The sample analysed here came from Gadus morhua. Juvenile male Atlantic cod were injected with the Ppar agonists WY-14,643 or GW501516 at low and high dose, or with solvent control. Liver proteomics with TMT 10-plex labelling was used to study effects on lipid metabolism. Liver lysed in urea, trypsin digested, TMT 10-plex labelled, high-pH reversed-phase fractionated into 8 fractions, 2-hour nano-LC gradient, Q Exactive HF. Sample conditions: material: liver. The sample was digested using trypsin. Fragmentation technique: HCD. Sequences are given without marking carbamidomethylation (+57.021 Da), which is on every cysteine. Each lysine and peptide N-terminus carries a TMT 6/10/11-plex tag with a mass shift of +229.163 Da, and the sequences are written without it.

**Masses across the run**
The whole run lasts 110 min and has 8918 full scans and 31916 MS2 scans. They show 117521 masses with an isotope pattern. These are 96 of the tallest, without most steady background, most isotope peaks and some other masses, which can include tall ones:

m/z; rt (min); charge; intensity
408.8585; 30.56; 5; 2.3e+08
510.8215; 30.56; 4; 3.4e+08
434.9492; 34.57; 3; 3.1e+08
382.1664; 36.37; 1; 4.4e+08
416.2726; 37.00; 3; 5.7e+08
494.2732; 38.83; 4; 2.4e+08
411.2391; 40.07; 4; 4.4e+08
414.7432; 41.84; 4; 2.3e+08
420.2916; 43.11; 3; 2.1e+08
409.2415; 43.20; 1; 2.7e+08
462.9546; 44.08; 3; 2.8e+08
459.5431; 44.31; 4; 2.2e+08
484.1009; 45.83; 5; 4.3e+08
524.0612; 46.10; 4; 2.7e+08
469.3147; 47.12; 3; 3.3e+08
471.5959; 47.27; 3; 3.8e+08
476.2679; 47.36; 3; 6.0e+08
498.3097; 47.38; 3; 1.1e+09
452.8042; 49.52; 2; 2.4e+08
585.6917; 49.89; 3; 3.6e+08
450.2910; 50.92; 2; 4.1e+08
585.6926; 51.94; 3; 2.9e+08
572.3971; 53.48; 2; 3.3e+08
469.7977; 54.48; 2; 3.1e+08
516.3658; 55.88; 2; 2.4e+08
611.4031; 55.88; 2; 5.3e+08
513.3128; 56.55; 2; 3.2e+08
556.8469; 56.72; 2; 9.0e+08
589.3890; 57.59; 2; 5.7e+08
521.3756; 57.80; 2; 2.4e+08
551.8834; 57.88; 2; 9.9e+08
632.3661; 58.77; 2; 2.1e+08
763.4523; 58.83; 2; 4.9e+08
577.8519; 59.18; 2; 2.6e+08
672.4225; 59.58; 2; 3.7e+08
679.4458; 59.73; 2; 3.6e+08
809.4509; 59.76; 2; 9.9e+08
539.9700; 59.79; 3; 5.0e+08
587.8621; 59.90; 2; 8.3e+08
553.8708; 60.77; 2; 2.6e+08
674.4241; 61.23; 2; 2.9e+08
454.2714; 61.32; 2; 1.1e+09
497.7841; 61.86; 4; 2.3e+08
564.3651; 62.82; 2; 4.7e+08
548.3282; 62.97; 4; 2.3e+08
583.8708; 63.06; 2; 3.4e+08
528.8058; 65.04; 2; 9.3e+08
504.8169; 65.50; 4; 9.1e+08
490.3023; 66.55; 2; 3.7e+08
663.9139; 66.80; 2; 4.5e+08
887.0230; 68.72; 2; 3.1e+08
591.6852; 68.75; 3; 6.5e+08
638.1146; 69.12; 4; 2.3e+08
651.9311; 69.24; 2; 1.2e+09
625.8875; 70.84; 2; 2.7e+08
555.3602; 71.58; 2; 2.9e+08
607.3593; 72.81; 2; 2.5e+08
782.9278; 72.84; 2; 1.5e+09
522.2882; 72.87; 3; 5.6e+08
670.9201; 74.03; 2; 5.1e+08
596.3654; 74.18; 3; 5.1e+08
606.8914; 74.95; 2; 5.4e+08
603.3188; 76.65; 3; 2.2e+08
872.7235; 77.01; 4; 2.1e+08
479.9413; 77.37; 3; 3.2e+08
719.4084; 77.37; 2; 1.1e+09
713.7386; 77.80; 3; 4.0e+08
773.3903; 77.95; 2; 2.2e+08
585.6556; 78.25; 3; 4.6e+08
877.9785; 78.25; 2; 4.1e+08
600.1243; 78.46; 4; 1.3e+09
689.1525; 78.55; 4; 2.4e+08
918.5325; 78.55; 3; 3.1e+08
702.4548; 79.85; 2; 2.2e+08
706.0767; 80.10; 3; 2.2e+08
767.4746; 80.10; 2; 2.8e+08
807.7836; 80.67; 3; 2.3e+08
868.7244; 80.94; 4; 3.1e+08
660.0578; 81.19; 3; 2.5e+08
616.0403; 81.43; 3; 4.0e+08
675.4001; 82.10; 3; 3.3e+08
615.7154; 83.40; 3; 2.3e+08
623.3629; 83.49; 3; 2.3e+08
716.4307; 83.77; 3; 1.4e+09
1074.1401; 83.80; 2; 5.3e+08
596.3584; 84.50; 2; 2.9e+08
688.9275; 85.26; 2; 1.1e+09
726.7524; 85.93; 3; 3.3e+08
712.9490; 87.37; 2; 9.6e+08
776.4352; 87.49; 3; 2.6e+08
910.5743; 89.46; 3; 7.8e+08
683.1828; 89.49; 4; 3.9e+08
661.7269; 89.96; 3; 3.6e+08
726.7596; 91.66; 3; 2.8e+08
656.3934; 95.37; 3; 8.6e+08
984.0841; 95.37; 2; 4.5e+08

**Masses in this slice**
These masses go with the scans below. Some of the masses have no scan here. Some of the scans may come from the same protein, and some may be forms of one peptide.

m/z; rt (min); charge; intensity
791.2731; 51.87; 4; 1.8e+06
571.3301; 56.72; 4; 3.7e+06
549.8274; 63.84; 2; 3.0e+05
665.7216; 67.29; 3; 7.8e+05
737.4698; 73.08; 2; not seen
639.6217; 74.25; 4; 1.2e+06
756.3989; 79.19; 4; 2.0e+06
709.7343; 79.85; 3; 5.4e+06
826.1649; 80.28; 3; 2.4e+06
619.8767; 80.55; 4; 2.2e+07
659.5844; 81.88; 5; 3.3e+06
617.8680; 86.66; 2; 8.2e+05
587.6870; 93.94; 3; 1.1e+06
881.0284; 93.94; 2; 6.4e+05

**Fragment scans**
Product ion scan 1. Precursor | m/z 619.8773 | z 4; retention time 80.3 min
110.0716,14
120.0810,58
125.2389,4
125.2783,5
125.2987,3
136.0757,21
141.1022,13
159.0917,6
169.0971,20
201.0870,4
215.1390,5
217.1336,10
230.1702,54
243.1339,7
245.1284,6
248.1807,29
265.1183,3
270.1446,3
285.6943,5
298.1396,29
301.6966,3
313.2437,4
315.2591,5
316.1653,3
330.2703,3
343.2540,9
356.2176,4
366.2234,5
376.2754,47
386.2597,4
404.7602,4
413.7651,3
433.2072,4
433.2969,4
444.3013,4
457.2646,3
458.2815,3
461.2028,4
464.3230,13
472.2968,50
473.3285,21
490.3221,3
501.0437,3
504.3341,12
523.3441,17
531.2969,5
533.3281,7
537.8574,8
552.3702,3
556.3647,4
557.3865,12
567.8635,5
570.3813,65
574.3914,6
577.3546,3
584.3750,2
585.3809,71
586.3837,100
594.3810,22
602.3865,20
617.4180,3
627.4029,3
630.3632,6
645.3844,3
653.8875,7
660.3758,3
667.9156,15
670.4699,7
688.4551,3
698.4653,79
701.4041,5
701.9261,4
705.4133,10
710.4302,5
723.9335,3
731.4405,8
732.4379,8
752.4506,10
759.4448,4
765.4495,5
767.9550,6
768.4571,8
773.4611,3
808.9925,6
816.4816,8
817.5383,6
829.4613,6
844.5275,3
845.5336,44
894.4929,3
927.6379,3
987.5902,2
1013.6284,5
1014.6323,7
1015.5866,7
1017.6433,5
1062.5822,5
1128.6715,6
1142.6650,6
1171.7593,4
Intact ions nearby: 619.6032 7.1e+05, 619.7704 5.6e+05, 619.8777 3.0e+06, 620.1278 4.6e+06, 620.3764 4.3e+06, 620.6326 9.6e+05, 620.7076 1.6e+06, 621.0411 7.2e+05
Peak identities:
376.28: y1 +K
473.33: y2 +P
570.38: y3 +P
285.69: y3 2+
927.64: y4 +K
464.32: y4 2+
537.86: y5 2+ +F
1171.76: y6 +P
586.38: y6 2+
667.92: y7 2+ +Y
732.44: y8 2+ +E
767.96: y9 2+ +A
816.48: y10 2+ +P
343.25: b1 +I
472.30: b2 +E
585.38: b3 +I
698.47: b4 +I
845.53: b5 +F
1013.63: b7 +PA
1142.67: b8 +E
552.37: y3-H2O
759.44: y9-NH3 2+
315.26: a1
444.30: a2
557.39: a3
670.47: a4
817.54: a5
141.10: int. PA-CO
169.10: int. PA
201.09: int. AE
215.14: int. EI-CO
217.13: int. FP-CO
243.13: int. EI
245.13: int. FP
298.14: int. PAE
316.17: int. FPA
356.22: int. EII
461.20: int. PAEY
602.39: int. PFK
765.45: int. YPFK
120.08: imm F
136.08: imm Y
230.17: intact tag
768.46: y9 2+ M+1
1014.63: b7 M+1
Suggested sequence: IEIIFPAEYPFKPPK
Confidence: almost certain
Source protein: Ubiquitin conjugating enzyme E2 L3 (UBE2L3, A0A8C5AXY8)

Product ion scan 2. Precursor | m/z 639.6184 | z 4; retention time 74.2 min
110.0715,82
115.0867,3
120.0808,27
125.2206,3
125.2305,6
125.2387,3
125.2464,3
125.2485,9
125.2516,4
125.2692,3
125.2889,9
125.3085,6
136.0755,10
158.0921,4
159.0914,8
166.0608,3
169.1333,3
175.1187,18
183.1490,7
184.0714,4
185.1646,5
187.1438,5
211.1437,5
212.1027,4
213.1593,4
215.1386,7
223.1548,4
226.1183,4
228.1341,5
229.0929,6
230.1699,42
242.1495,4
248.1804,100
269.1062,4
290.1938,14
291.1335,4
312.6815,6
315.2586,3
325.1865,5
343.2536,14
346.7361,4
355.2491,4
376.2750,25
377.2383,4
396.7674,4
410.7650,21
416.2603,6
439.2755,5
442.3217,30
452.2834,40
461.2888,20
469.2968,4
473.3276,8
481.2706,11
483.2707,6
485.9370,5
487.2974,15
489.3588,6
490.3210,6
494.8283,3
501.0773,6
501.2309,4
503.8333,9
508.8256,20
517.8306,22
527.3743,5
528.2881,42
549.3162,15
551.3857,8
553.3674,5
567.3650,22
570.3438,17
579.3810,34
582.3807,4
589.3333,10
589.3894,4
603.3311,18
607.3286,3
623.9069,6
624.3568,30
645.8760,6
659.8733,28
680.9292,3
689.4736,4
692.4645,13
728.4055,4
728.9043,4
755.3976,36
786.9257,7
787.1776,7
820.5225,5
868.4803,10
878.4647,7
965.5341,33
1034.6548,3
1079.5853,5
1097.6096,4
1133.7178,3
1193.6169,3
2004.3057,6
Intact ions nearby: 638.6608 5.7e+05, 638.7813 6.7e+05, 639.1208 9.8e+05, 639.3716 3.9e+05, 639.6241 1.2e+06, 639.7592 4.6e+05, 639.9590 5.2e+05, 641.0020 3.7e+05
Peak identities:
175.12: y1 +R
416.26: y3 +QL
487.30: y4 +A
624.36: y5 +H
312.68: y5 2+
755.40: y6 +M
868.48: y7 +L
965.53: y8 +P
483.27: y8 2+
1079.59: y9 +N
1193.62: y10 +N
343.25: b1 +L
442.32: b2 +V
579.38: b3 +H
290.19: b3 2+
692.46: b4 +L
346.74: b4 2+
820.52: b5 +Q
410.77: b5 2+
461.29: b6 2+ +T
1034.65: b7 +L
517.83: b7 2+
1133.72: b8 +V
567.37: b8 2+
623.91: b9 2+ +L
158.09: y1-NH3
607.33: y5-NH3
452.28: b6-H2O 2+
508.83: b7-H2O 2+
315.26: a1
551.39: a3
183.15: int. PL-CO
185.16: int. LV-CO
187.14: int. TL-CO
211.14: int. PL
212.10: int. NP
213.16: int. LV
215.14: int. TL
229.09: int. NN
242.15: int. LQ
269.11: int. MH
325.19: int. NPL
110.07: imm H
230.17: intact tag
Suggested sequence: LVHLQTLVLN(+0.98)NNPLMHAQLR as its M+1 isotope
Confidence: less likely
Also possible: LVHLQTLVLNN(+0.98)NPLMHAQLR as its M+1 isotope (less likely); LVHLQTLVLNNNPLMHAQLR as its M+2 isotope (less likely)
A deamidated peptide is hard to tell from a heavier isotope of the unmodified one.
Source protein: Protein flightless-1 homolog (FLII, A0A8C5C5Q6)

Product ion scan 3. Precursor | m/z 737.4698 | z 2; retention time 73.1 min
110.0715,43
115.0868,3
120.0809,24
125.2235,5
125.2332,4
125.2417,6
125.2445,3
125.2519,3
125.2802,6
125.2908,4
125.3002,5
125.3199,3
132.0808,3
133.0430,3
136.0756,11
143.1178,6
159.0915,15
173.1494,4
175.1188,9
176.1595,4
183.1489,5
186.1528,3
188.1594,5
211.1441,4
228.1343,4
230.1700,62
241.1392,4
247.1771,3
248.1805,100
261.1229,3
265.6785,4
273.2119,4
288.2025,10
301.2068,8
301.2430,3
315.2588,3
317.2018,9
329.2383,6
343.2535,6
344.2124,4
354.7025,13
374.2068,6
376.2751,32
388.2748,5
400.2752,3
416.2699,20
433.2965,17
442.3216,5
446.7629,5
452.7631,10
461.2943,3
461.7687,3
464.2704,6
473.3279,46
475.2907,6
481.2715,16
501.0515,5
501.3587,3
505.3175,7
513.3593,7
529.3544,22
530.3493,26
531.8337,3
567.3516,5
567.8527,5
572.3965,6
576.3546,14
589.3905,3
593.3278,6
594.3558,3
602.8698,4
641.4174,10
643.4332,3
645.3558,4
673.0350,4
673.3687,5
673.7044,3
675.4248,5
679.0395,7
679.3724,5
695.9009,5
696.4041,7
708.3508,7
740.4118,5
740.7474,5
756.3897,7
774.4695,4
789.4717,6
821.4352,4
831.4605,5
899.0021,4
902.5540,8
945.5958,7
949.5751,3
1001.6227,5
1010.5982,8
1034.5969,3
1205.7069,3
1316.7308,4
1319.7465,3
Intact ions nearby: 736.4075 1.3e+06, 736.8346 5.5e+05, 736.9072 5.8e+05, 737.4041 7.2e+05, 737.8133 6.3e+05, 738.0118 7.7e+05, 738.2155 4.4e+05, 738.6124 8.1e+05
Peak identities:
376.28: y1 +K
473.33: y2 +P
572.40: y3 +V
945.60: y6 +PYL
317.20: b1 +S
416.27: b2 +V
529.35: b3 +L
789.47: b5 +PY
902.55: b6 +L
1001.62: b7 +V
388.27: a2
501.36: a3
374.21: int. LPY
136.08: imm Y
230.17: intact tag
Suggested sequence: SVLPYLVPK
Confidence: highly likely
Source protein: GCN1 activator of EIF2AK4 (GCN1, A0A8C5CDD9)

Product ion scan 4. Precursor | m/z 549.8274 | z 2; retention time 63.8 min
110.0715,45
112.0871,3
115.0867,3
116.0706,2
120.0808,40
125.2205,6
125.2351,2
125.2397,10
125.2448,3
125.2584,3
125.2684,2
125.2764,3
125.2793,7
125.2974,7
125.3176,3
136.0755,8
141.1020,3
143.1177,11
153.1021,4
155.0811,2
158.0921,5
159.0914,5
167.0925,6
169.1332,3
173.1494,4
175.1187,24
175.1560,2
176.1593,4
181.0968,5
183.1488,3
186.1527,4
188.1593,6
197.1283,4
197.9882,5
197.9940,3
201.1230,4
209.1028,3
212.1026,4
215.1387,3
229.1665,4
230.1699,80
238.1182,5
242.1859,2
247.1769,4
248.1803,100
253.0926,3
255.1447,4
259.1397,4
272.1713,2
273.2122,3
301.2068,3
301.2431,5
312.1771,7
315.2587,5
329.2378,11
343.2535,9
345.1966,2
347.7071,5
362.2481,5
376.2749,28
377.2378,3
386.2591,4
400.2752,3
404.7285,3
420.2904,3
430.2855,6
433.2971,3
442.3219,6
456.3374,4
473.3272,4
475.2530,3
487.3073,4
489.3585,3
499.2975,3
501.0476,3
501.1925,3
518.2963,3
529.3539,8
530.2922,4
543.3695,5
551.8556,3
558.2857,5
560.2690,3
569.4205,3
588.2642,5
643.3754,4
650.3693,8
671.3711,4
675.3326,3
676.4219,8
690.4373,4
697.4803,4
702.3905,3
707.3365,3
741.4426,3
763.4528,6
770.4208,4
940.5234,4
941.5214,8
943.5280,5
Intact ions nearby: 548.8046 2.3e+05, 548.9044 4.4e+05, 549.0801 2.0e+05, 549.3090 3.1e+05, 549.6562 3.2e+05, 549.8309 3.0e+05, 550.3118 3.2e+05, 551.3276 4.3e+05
Peak identities:
175.12: y1 +R
770.42: y6
329.24: b1 +V
430.29: b2 +T
529.35: b3 +V
676.42: b4 +F
158.09: y1-NH3
259.14: y2-NH3
301.24: a1
112.09: imm R-NH3
120.08: imm F
230.17: intact tag
Suggested sequence: VTVFFTR
Confidence: about even
Source protein: SPRY domain-containing protein 3-like (LOC115557637, A0A8C4YWP1), if the peptide is right

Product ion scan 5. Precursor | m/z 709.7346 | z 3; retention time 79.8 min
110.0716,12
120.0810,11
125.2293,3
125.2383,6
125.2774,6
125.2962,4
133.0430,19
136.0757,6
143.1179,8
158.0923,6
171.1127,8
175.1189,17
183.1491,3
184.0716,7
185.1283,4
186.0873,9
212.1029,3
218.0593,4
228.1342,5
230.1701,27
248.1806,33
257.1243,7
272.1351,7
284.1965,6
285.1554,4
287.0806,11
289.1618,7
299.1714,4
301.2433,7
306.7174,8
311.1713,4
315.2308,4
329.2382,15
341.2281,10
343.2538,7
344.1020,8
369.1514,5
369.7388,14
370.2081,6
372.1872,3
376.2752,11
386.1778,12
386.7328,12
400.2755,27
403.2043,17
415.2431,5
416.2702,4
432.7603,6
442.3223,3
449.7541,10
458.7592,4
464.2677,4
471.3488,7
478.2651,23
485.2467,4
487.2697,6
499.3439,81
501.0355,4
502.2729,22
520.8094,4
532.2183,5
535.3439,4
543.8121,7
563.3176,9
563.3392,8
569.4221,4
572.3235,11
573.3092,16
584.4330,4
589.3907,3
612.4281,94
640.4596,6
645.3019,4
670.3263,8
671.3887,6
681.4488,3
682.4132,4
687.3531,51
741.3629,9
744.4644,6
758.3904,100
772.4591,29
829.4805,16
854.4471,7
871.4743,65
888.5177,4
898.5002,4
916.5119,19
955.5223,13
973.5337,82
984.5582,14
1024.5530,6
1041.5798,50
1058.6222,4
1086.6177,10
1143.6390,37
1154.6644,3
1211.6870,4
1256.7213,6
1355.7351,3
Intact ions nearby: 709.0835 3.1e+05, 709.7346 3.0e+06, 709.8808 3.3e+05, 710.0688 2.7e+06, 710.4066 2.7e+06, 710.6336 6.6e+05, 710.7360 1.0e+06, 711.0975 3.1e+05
Peak identities:
175.12: y1 +R
289.16: y2 +N
403.20: y3 +N
502.27: y4 +V
573.31: y5 +A
687.35: y6 +N
758.39: y7 +A
871.47: y8 +L
984.56: y9 +L
1041.58: y10 +G
1154.66: y11 +L
1211.69: y12 +G
1355.74: y14 +GS
329.24: b1 +V
400.28: b2 +A
499.34: b3 +V
612.43: b4 +I
772.46: b5 +C
829.48: b6 +G
916.51: b7 +S
973.53: b8 +G
1086.62: b9 +L
1143.64: b10 +G
1256.72: b11 +L
158.09: y1-NH3
272.14: y2-NH3
386.18: y3-NH3
485.25: y4-NH3
670.33: y6-NH3
741.36: y7-NH3
854.45: y8-NH3
1024.55: y10-NH3
898.50: b7-H2O
955.52: b8-H2O
301.24: a1
471.35: a3
584.43: a4
744.46: a5
888.52: a7
1058.62: a9
143.12: int. AV-CO
171.11: int. AV
185.13: int. LA
186.09: int. AN
218.06: int. CG
228.13: int. GLG
257.12: int. ANA
284.20: int. AVI
285.16: int. NAV
299.17: int. LAN
370.21: int. LANA
133.04: imm C(cam)
230.17: intact tag
Suggested sequence: VAVICGSGLGLLANAVNNR
Confidence: almost certain
Source protein: Purine nucleoside phosphorylase (A0A8C4YY23)

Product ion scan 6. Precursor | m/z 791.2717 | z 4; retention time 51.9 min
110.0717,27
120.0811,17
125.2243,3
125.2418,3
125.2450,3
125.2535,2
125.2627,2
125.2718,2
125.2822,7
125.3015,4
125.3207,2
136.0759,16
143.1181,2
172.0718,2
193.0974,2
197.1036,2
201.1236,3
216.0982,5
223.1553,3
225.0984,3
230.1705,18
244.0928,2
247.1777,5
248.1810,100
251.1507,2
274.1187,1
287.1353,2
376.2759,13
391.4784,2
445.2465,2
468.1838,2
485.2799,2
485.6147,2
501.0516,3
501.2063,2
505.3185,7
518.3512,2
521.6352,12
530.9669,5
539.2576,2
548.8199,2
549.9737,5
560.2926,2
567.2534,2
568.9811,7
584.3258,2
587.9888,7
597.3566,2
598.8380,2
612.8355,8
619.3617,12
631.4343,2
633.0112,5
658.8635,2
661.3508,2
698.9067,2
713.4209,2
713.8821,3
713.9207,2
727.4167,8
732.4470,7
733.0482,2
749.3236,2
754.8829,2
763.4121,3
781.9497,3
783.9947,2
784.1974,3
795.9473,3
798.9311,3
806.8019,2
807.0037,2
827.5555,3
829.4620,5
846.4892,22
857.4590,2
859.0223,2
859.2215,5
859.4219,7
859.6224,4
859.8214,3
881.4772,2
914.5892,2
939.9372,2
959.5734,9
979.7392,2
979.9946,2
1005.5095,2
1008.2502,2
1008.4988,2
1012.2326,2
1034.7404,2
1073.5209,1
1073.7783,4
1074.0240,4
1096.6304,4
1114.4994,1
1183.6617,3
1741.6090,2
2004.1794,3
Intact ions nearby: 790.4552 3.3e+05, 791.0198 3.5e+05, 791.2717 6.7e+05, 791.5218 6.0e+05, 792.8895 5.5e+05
Peak identities: -
Suggested sequence: no confident match

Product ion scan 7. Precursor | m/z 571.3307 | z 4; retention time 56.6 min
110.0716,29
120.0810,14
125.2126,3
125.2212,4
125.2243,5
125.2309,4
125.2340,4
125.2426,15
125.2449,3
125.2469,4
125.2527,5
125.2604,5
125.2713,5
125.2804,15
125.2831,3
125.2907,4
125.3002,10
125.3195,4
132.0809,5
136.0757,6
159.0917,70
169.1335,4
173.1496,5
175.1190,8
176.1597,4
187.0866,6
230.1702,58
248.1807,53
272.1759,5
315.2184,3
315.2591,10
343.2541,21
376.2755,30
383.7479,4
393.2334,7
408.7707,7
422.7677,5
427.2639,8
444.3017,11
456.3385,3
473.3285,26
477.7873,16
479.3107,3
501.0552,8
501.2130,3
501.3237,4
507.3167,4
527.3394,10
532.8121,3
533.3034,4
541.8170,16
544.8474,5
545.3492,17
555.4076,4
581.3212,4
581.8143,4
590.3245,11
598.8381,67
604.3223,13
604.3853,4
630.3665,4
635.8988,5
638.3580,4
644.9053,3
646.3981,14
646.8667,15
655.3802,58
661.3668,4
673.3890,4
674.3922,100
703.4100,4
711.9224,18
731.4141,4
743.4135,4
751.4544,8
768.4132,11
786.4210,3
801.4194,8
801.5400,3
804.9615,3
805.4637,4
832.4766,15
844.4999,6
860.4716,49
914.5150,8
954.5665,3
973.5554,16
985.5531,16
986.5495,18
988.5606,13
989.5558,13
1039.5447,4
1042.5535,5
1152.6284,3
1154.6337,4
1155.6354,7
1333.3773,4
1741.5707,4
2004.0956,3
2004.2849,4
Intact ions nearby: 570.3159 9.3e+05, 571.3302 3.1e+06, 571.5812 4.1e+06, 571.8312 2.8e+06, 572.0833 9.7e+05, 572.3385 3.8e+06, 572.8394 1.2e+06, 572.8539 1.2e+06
Peak identities:
376.28: y1 +K
473.33: y2 +P
315.22: y3 2+ +R
383.75: y4 2+ +H
427.26: y5 2+ +S
954.57: y6 +T
477.79: y6 2+
541.82: y7 2+ +Q
598.84: y8 2+ +N
655.38: y9 2+ +L
711.92: y10 2+ +L
804.96: y11 2+ +W
343.25: b1 +L
444.30: b2 +T
545.35: b3 +T
674.39: b4 +E
860.47: b5 +W
973.56: b6 +L
532.81: y7-H2O 2+
533.30: y7-NH3 2+
590.32: y8-NH3 2+
646.87: y9-NH3 2+
703.41: y10-NH3 2+
527.34: b3-H2O
315.26: a1
646.40: a4
832.48: a5
110.07: imm H
159.09: imm W
230.17: intact tag
805.46: y11 2+ M+1
Suggested sequence: LTTEWLLNQTSHRPK
Confidence: almost certain
Source protein: Purine nucleoside phosphorylase (A0A8C4YY23)

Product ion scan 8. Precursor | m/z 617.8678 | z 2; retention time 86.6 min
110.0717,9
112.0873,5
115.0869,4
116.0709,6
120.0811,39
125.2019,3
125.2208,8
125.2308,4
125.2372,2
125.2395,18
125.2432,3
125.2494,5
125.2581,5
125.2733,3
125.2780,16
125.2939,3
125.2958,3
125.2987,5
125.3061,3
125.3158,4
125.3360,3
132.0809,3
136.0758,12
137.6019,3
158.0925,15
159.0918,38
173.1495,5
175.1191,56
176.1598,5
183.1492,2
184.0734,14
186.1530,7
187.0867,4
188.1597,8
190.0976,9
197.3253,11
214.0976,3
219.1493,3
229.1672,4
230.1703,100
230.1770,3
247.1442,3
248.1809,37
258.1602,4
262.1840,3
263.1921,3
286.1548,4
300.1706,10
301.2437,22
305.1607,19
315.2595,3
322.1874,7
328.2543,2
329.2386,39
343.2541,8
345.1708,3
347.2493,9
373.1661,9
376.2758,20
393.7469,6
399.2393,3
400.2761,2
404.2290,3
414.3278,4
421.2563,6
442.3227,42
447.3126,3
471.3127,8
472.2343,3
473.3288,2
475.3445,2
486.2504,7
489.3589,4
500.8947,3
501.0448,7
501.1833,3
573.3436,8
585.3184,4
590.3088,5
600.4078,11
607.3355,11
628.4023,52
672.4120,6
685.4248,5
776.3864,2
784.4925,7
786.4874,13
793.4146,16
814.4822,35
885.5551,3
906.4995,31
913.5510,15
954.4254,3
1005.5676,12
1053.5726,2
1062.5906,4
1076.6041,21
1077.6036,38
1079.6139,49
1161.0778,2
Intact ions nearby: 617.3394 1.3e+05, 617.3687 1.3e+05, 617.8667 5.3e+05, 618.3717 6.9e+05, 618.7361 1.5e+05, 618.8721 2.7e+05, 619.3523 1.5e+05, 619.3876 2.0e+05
Peak identities:
175.12: y1 +R
322.19: y2 +F
421.26: y3 +V
607.34: y4 +W
793.41: y5 +W
906.50: y6 +L
329.24: b1 +V
442.32: b2 +L
628.40: b3 +W
814.48: b4 +W
913.55: b5 +V
158.09: y1-NH3
305.16: y2-NH3
404.23: y3-NH3
590.31: y4-NH3
776.39: y5-NH3
301.24: a1
414.33: a2
600.41: a3
786.49: a4
885.56: a5
219.15: int. VF-CO
247.14: int. VF
258.16: int. WV-CO
286.15: int. WV
300.17: int. LW
345.17: int. WW-CO
373.17: int. WW
472.23: int. WWV
486.25: int. LWW
585.32: int. LWWV
112.09: imm R-NH3
120.08: imm F
159.09: imm W
230.17: intact tag
Suggested sequence: VLWWVFR
Confidence: almost certain
Source protein: GCN1 activator of EIF2AK4 (GCN1, A0A8C5CDD9)

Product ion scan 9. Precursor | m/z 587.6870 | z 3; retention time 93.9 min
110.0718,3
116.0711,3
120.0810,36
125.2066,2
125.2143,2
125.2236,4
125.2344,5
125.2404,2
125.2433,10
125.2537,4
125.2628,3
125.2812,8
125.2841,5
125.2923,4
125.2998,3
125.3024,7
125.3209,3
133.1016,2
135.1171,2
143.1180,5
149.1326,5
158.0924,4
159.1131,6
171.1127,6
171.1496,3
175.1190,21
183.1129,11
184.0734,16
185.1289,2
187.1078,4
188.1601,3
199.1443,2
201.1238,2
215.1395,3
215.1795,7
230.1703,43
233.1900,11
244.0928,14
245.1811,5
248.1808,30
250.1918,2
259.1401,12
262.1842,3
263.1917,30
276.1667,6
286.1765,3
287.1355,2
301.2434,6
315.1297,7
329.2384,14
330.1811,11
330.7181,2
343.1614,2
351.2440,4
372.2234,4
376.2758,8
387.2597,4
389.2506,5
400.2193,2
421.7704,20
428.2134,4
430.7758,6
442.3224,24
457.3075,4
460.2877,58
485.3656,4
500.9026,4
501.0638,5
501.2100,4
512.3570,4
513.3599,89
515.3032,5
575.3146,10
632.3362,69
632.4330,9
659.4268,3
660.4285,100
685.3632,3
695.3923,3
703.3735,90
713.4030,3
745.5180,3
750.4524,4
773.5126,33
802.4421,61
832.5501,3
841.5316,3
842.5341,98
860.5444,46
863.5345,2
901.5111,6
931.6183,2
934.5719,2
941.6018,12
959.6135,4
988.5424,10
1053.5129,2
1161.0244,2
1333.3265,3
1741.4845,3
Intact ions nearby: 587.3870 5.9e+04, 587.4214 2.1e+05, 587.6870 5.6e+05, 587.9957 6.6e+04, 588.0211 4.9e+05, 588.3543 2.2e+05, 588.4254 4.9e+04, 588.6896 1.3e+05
Peak identities:
175.12: y1 +R
276.17: y2 +T
389.25: y3 +L
460.29: y4 +A
575.31: y5 +D
632.34: y6 +G
703.37: y7 +A
802.44: y8 +V
901.51: y9 +V
988.54: y10 +S
329.24: b1 +V
442.32: b2 +L
513.36: b3 +A
660.43: b4 +F
773.51: b5 +L
860.54: b6 +S
959.61: b7 +V
158.09: y1-NH3
259.14: y2-NH3
372.22: y3-NH3
685.36: y7-H2O
842.53: b6-H2O
941.60: b7-H2O
301.24: a1
485.37: a3
632.43: a4
745.52: a5
832.55: a6
931.62: a7
143.12: int. VA-CO
159.11: int. SV-CO
171.11: int. VA
171.15: int. VV-CO
183.11: int. LS-H2O
185.13: int. LA
187.11: int. SV
199.14: int. VV
201.12: int. LS
215.14: int. LT
244.09: int. AGD
286.18: int. SVV
315.13: int. AGDA
343.16: int. VAGD
120.08: imm F
230.17: intact tag
Suggested sequence: VLAFLSVVAGDALTR
Confidence: almost certain
Source protein: GCN1 activator of EIF2AK4 (GCN1, A0A8C5CDD9)

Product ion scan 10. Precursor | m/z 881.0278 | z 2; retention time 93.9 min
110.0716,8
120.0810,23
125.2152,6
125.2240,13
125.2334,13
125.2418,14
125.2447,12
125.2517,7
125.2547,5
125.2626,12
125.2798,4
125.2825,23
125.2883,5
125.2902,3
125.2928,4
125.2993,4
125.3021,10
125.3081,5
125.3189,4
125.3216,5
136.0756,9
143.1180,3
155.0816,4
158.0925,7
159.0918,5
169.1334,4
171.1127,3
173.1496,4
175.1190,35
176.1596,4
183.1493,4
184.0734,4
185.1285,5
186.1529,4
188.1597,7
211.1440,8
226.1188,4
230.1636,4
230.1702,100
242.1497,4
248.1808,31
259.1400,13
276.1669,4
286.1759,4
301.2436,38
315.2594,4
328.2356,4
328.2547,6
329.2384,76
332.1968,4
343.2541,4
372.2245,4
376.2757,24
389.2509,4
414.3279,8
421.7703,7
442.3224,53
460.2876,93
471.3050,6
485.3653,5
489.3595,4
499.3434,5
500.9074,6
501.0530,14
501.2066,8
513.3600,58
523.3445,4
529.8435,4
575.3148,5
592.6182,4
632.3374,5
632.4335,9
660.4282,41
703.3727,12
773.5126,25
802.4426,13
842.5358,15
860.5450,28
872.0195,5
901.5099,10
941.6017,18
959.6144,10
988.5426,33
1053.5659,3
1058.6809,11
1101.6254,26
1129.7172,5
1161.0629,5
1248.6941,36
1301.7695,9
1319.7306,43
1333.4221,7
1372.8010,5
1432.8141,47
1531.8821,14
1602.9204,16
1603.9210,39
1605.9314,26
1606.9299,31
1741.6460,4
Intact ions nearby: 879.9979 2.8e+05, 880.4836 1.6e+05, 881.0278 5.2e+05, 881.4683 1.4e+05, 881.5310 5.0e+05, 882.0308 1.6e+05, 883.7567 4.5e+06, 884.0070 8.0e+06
The same neutral mass as scan 9, at another charge and at about the same time. The peaks in common include scan 9's y3, y4, y5, y6, y7, y8, y9 and y10.
Peak identities:
175.12: y1 +R
276.17: y2 +T
389.25: y3 +L
460.29: y4 +A
575.31: y5 +D
632.34: y6 +G
703.37: y7 +A
802.44: y8 +V
901.51: y9 +V
988.54: y10 +S
1101.63: y11 +L
1248.69: y12 +F
1319.73: y13 +A
1432.81: y14 +L
329.24: b1 +V
442.32: b2 +L
513.36: b3 +A
660.43: b4 +F
773.51: b5 +L
860.55: b6 +S
959.61: b7 +V
1058.68: b8 +V
1129.72: b9 +A
1301.77: b11 +GD
1372.80: b12 +A
158.09: y1-NH3
259.14: y2-NH3
372.22: y3-NH3
842.54: b6-H2O
941.60: b7-H2O
301.24: a1
414.33: a2
485.37: a3
632.43: a4
872.02: prec-H2O 2+
143.12: int. VA-CO
171.11: int. VA
185.13: int. LA
286.18: int. SVV
332.20: int. LAF
120.08: imm F
230.17: intact tag
Suggested sequence: VLAFLSVVAGDALTR
Confidence: almost certain
Source protein: GCN1 activator of EIF2AK4 (GCN1, A0A8C5CDD9)

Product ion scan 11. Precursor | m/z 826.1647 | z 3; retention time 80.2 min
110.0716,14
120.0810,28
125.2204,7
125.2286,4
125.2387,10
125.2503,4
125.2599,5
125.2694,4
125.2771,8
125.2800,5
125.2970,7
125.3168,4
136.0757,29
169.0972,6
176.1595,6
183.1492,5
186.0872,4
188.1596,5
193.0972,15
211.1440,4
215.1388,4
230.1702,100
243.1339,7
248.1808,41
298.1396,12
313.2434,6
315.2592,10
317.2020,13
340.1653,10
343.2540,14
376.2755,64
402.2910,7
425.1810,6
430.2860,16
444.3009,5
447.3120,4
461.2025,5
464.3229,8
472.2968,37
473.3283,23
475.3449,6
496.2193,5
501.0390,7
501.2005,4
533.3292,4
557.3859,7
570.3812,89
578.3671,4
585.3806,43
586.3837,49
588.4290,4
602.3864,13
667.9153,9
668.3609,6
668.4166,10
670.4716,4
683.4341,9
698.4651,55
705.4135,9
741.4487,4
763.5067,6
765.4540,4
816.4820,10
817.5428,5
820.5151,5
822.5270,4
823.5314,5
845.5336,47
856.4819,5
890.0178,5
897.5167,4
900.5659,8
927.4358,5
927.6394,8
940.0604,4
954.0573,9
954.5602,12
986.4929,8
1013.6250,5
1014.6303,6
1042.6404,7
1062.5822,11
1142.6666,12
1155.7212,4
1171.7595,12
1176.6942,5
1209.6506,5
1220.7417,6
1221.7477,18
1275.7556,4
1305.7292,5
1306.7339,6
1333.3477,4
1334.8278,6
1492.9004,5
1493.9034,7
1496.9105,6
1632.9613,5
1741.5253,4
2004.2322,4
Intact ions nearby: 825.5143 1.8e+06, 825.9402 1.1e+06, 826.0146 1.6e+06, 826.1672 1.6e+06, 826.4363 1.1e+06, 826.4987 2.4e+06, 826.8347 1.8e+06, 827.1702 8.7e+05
Same neutral mass as scan 1, in a different charge state and at about the same time. Shared peaks include scan 1's y2, y3, y4, y4 2+, y6, y6 2+, y7 2+ and y10 2+.
Peak identities:
376.28: y1 +K
473.33: y2 +P
570.38: y3 +P
927.64: y4 +K
464.32: y4 2+
1171.76: y6 +PF
586.38: y6 2+
1334.83: y7 +Y
667.92: y7 2+
816.48: y10 2+ +PAE
890.02: y11 2+ +F
343.25: b1 +I
472.30: b2 +E
585.38: b3 +I
698.47: b4 +I
845.53: b5 +F
1013.63: b7 +PA
1142.67: b8 +E
1305.73: b9 +Y
954.06: b12 2+ +PFK
315.26: a1
444.30: a2
557.39: a3
670.47: a4
817.54: a5
169.10: int. PA
215.14: int. EI-CO
243.13: int. EI
298.14: int. PAE
461.20: int. PAEY
602.39: int. PFK
765.45: int. YPFK
120.08: imm F
136.08: imm Y
230.17: intact tag
668.42: y7 2+ M+1
954.56: b12 2+ M+1
1014.63: b7 M+1
1306.73: b9 M+1
Suggested sequence: IEIIFPAEYPFKPPK
Confidence: almost certain
Source protein: Ubiquitin conjugating enzyme E2 L3 (UBE2L3, A0A8C5AXY8)

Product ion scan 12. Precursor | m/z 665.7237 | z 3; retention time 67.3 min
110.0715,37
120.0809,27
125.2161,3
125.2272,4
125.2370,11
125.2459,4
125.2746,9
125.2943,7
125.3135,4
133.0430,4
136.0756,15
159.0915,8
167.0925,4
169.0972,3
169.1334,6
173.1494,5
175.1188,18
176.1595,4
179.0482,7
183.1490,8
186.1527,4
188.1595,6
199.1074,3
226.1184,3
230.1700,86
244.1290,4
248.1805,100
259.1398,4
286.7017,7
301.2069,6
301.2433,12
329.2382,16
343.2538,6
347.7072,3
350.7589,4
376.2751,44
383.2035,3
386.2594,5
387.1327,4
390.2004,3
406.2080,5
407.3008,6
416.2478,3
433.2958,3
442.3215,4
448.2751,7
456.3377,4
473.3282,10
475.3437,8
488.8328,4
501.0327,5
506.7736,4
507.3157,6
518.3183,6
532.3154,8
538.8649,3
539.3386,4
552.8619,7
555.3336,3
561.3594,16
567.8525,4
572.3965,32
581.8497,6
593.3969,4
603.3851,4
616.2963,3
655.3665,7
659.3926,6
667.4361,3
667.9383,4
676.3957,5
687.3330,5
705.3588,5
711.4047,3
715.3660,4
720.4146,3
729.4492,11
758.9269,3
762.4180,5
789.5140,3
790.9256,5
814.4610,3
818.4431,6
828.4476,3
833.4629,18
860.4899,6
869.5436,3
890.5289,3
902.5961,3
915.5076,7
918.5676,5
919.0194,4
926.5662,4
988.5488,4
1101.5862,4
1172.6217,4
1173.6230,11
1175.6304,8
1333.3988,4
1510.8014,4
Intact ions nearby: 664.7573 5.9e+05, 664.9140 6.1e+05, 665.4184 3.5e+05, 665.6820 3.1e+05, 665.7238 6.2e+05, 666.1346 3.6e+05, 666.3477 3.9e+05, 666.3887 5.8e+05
Peak identities:
175.12: y1 +R
789.51: y5
902.60: y6 +L
720.41: y10 2+
833.46: y12 2+ +PE
329.24: b1 +V
555.33: b3 +PE
715.37: b4 +C
828.45: b5 +L
386.26: y5-H2O 2+
711.40: y10-H2O 2+
301.24: a1
133.04: imm C(cam)
136.08: imm Y
230.17: intact tag
Suggested sequence: VPECLYTLGSLKR as its M+1 isotope
Confidence: more likely than not
Source protein: Protein flightless-1 homolog (FLII, A0A8C5C5Q6), if the peptide is right

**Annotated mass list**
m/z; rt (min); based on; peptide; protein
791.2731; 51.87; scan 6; not assigned; -
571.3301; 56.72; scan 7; LTTEWLLNQTSHRPK; Purine nucleoside phosphorylase (A0A8C4YY23)
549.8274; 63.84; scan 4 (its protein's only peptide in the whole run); VTVFFTR (uncertain); SPRY domain-containing protein 3-like (A0A8C4YWP1), if the peptide is right (rests on one peptide)
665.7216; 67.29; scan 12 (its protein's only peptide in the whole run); VPECLYTLGSLKR as its M+1 isotope (uncertain); FLII, if the peptide is right (rests on one peptide)
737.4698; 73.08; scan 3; SVLPYLVPK; GCN1
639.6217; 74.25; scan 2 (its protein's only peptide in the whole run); LVHLQTLVLN(+0.98)NNPLMHAQLR as its M+1 isotope (uncertain); FLII (rests on one peptide)
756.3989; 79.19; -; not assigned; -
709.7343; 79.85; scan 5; VAVICGSGLGLLANAVNNR; Purine nucleoside phosphorylase (A0A8C4YY23)
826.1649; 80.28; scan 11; IEIIFPAEYPFKPPK; UBE2L3
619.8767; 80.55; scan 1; IEIIFPAEYPFKPPK; UBE2L3
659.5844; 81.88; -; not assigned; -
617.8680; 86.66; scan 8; VLWWVFR; GCN1
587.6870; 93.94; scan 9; VLAFLSVVAGDALTR; GCN1
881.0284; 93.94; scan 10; VLAFLSVVAGDALTR; GCN1

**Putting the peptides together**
- Scans 3, 8, 9 and 10: 3 peptides of GCN1 activator of EIF2AK4 (GCN1, A0A8C5CDD9). These scans cover residues 2026-2034, 2044-2058 and 2525-2531 of its 2624 residues.
- Scans 5 and 7: 2 peptides of Purine nucleoside phosphorylase (A0A8C4YY23). These scans cover residues 22-55 of its 297 residues.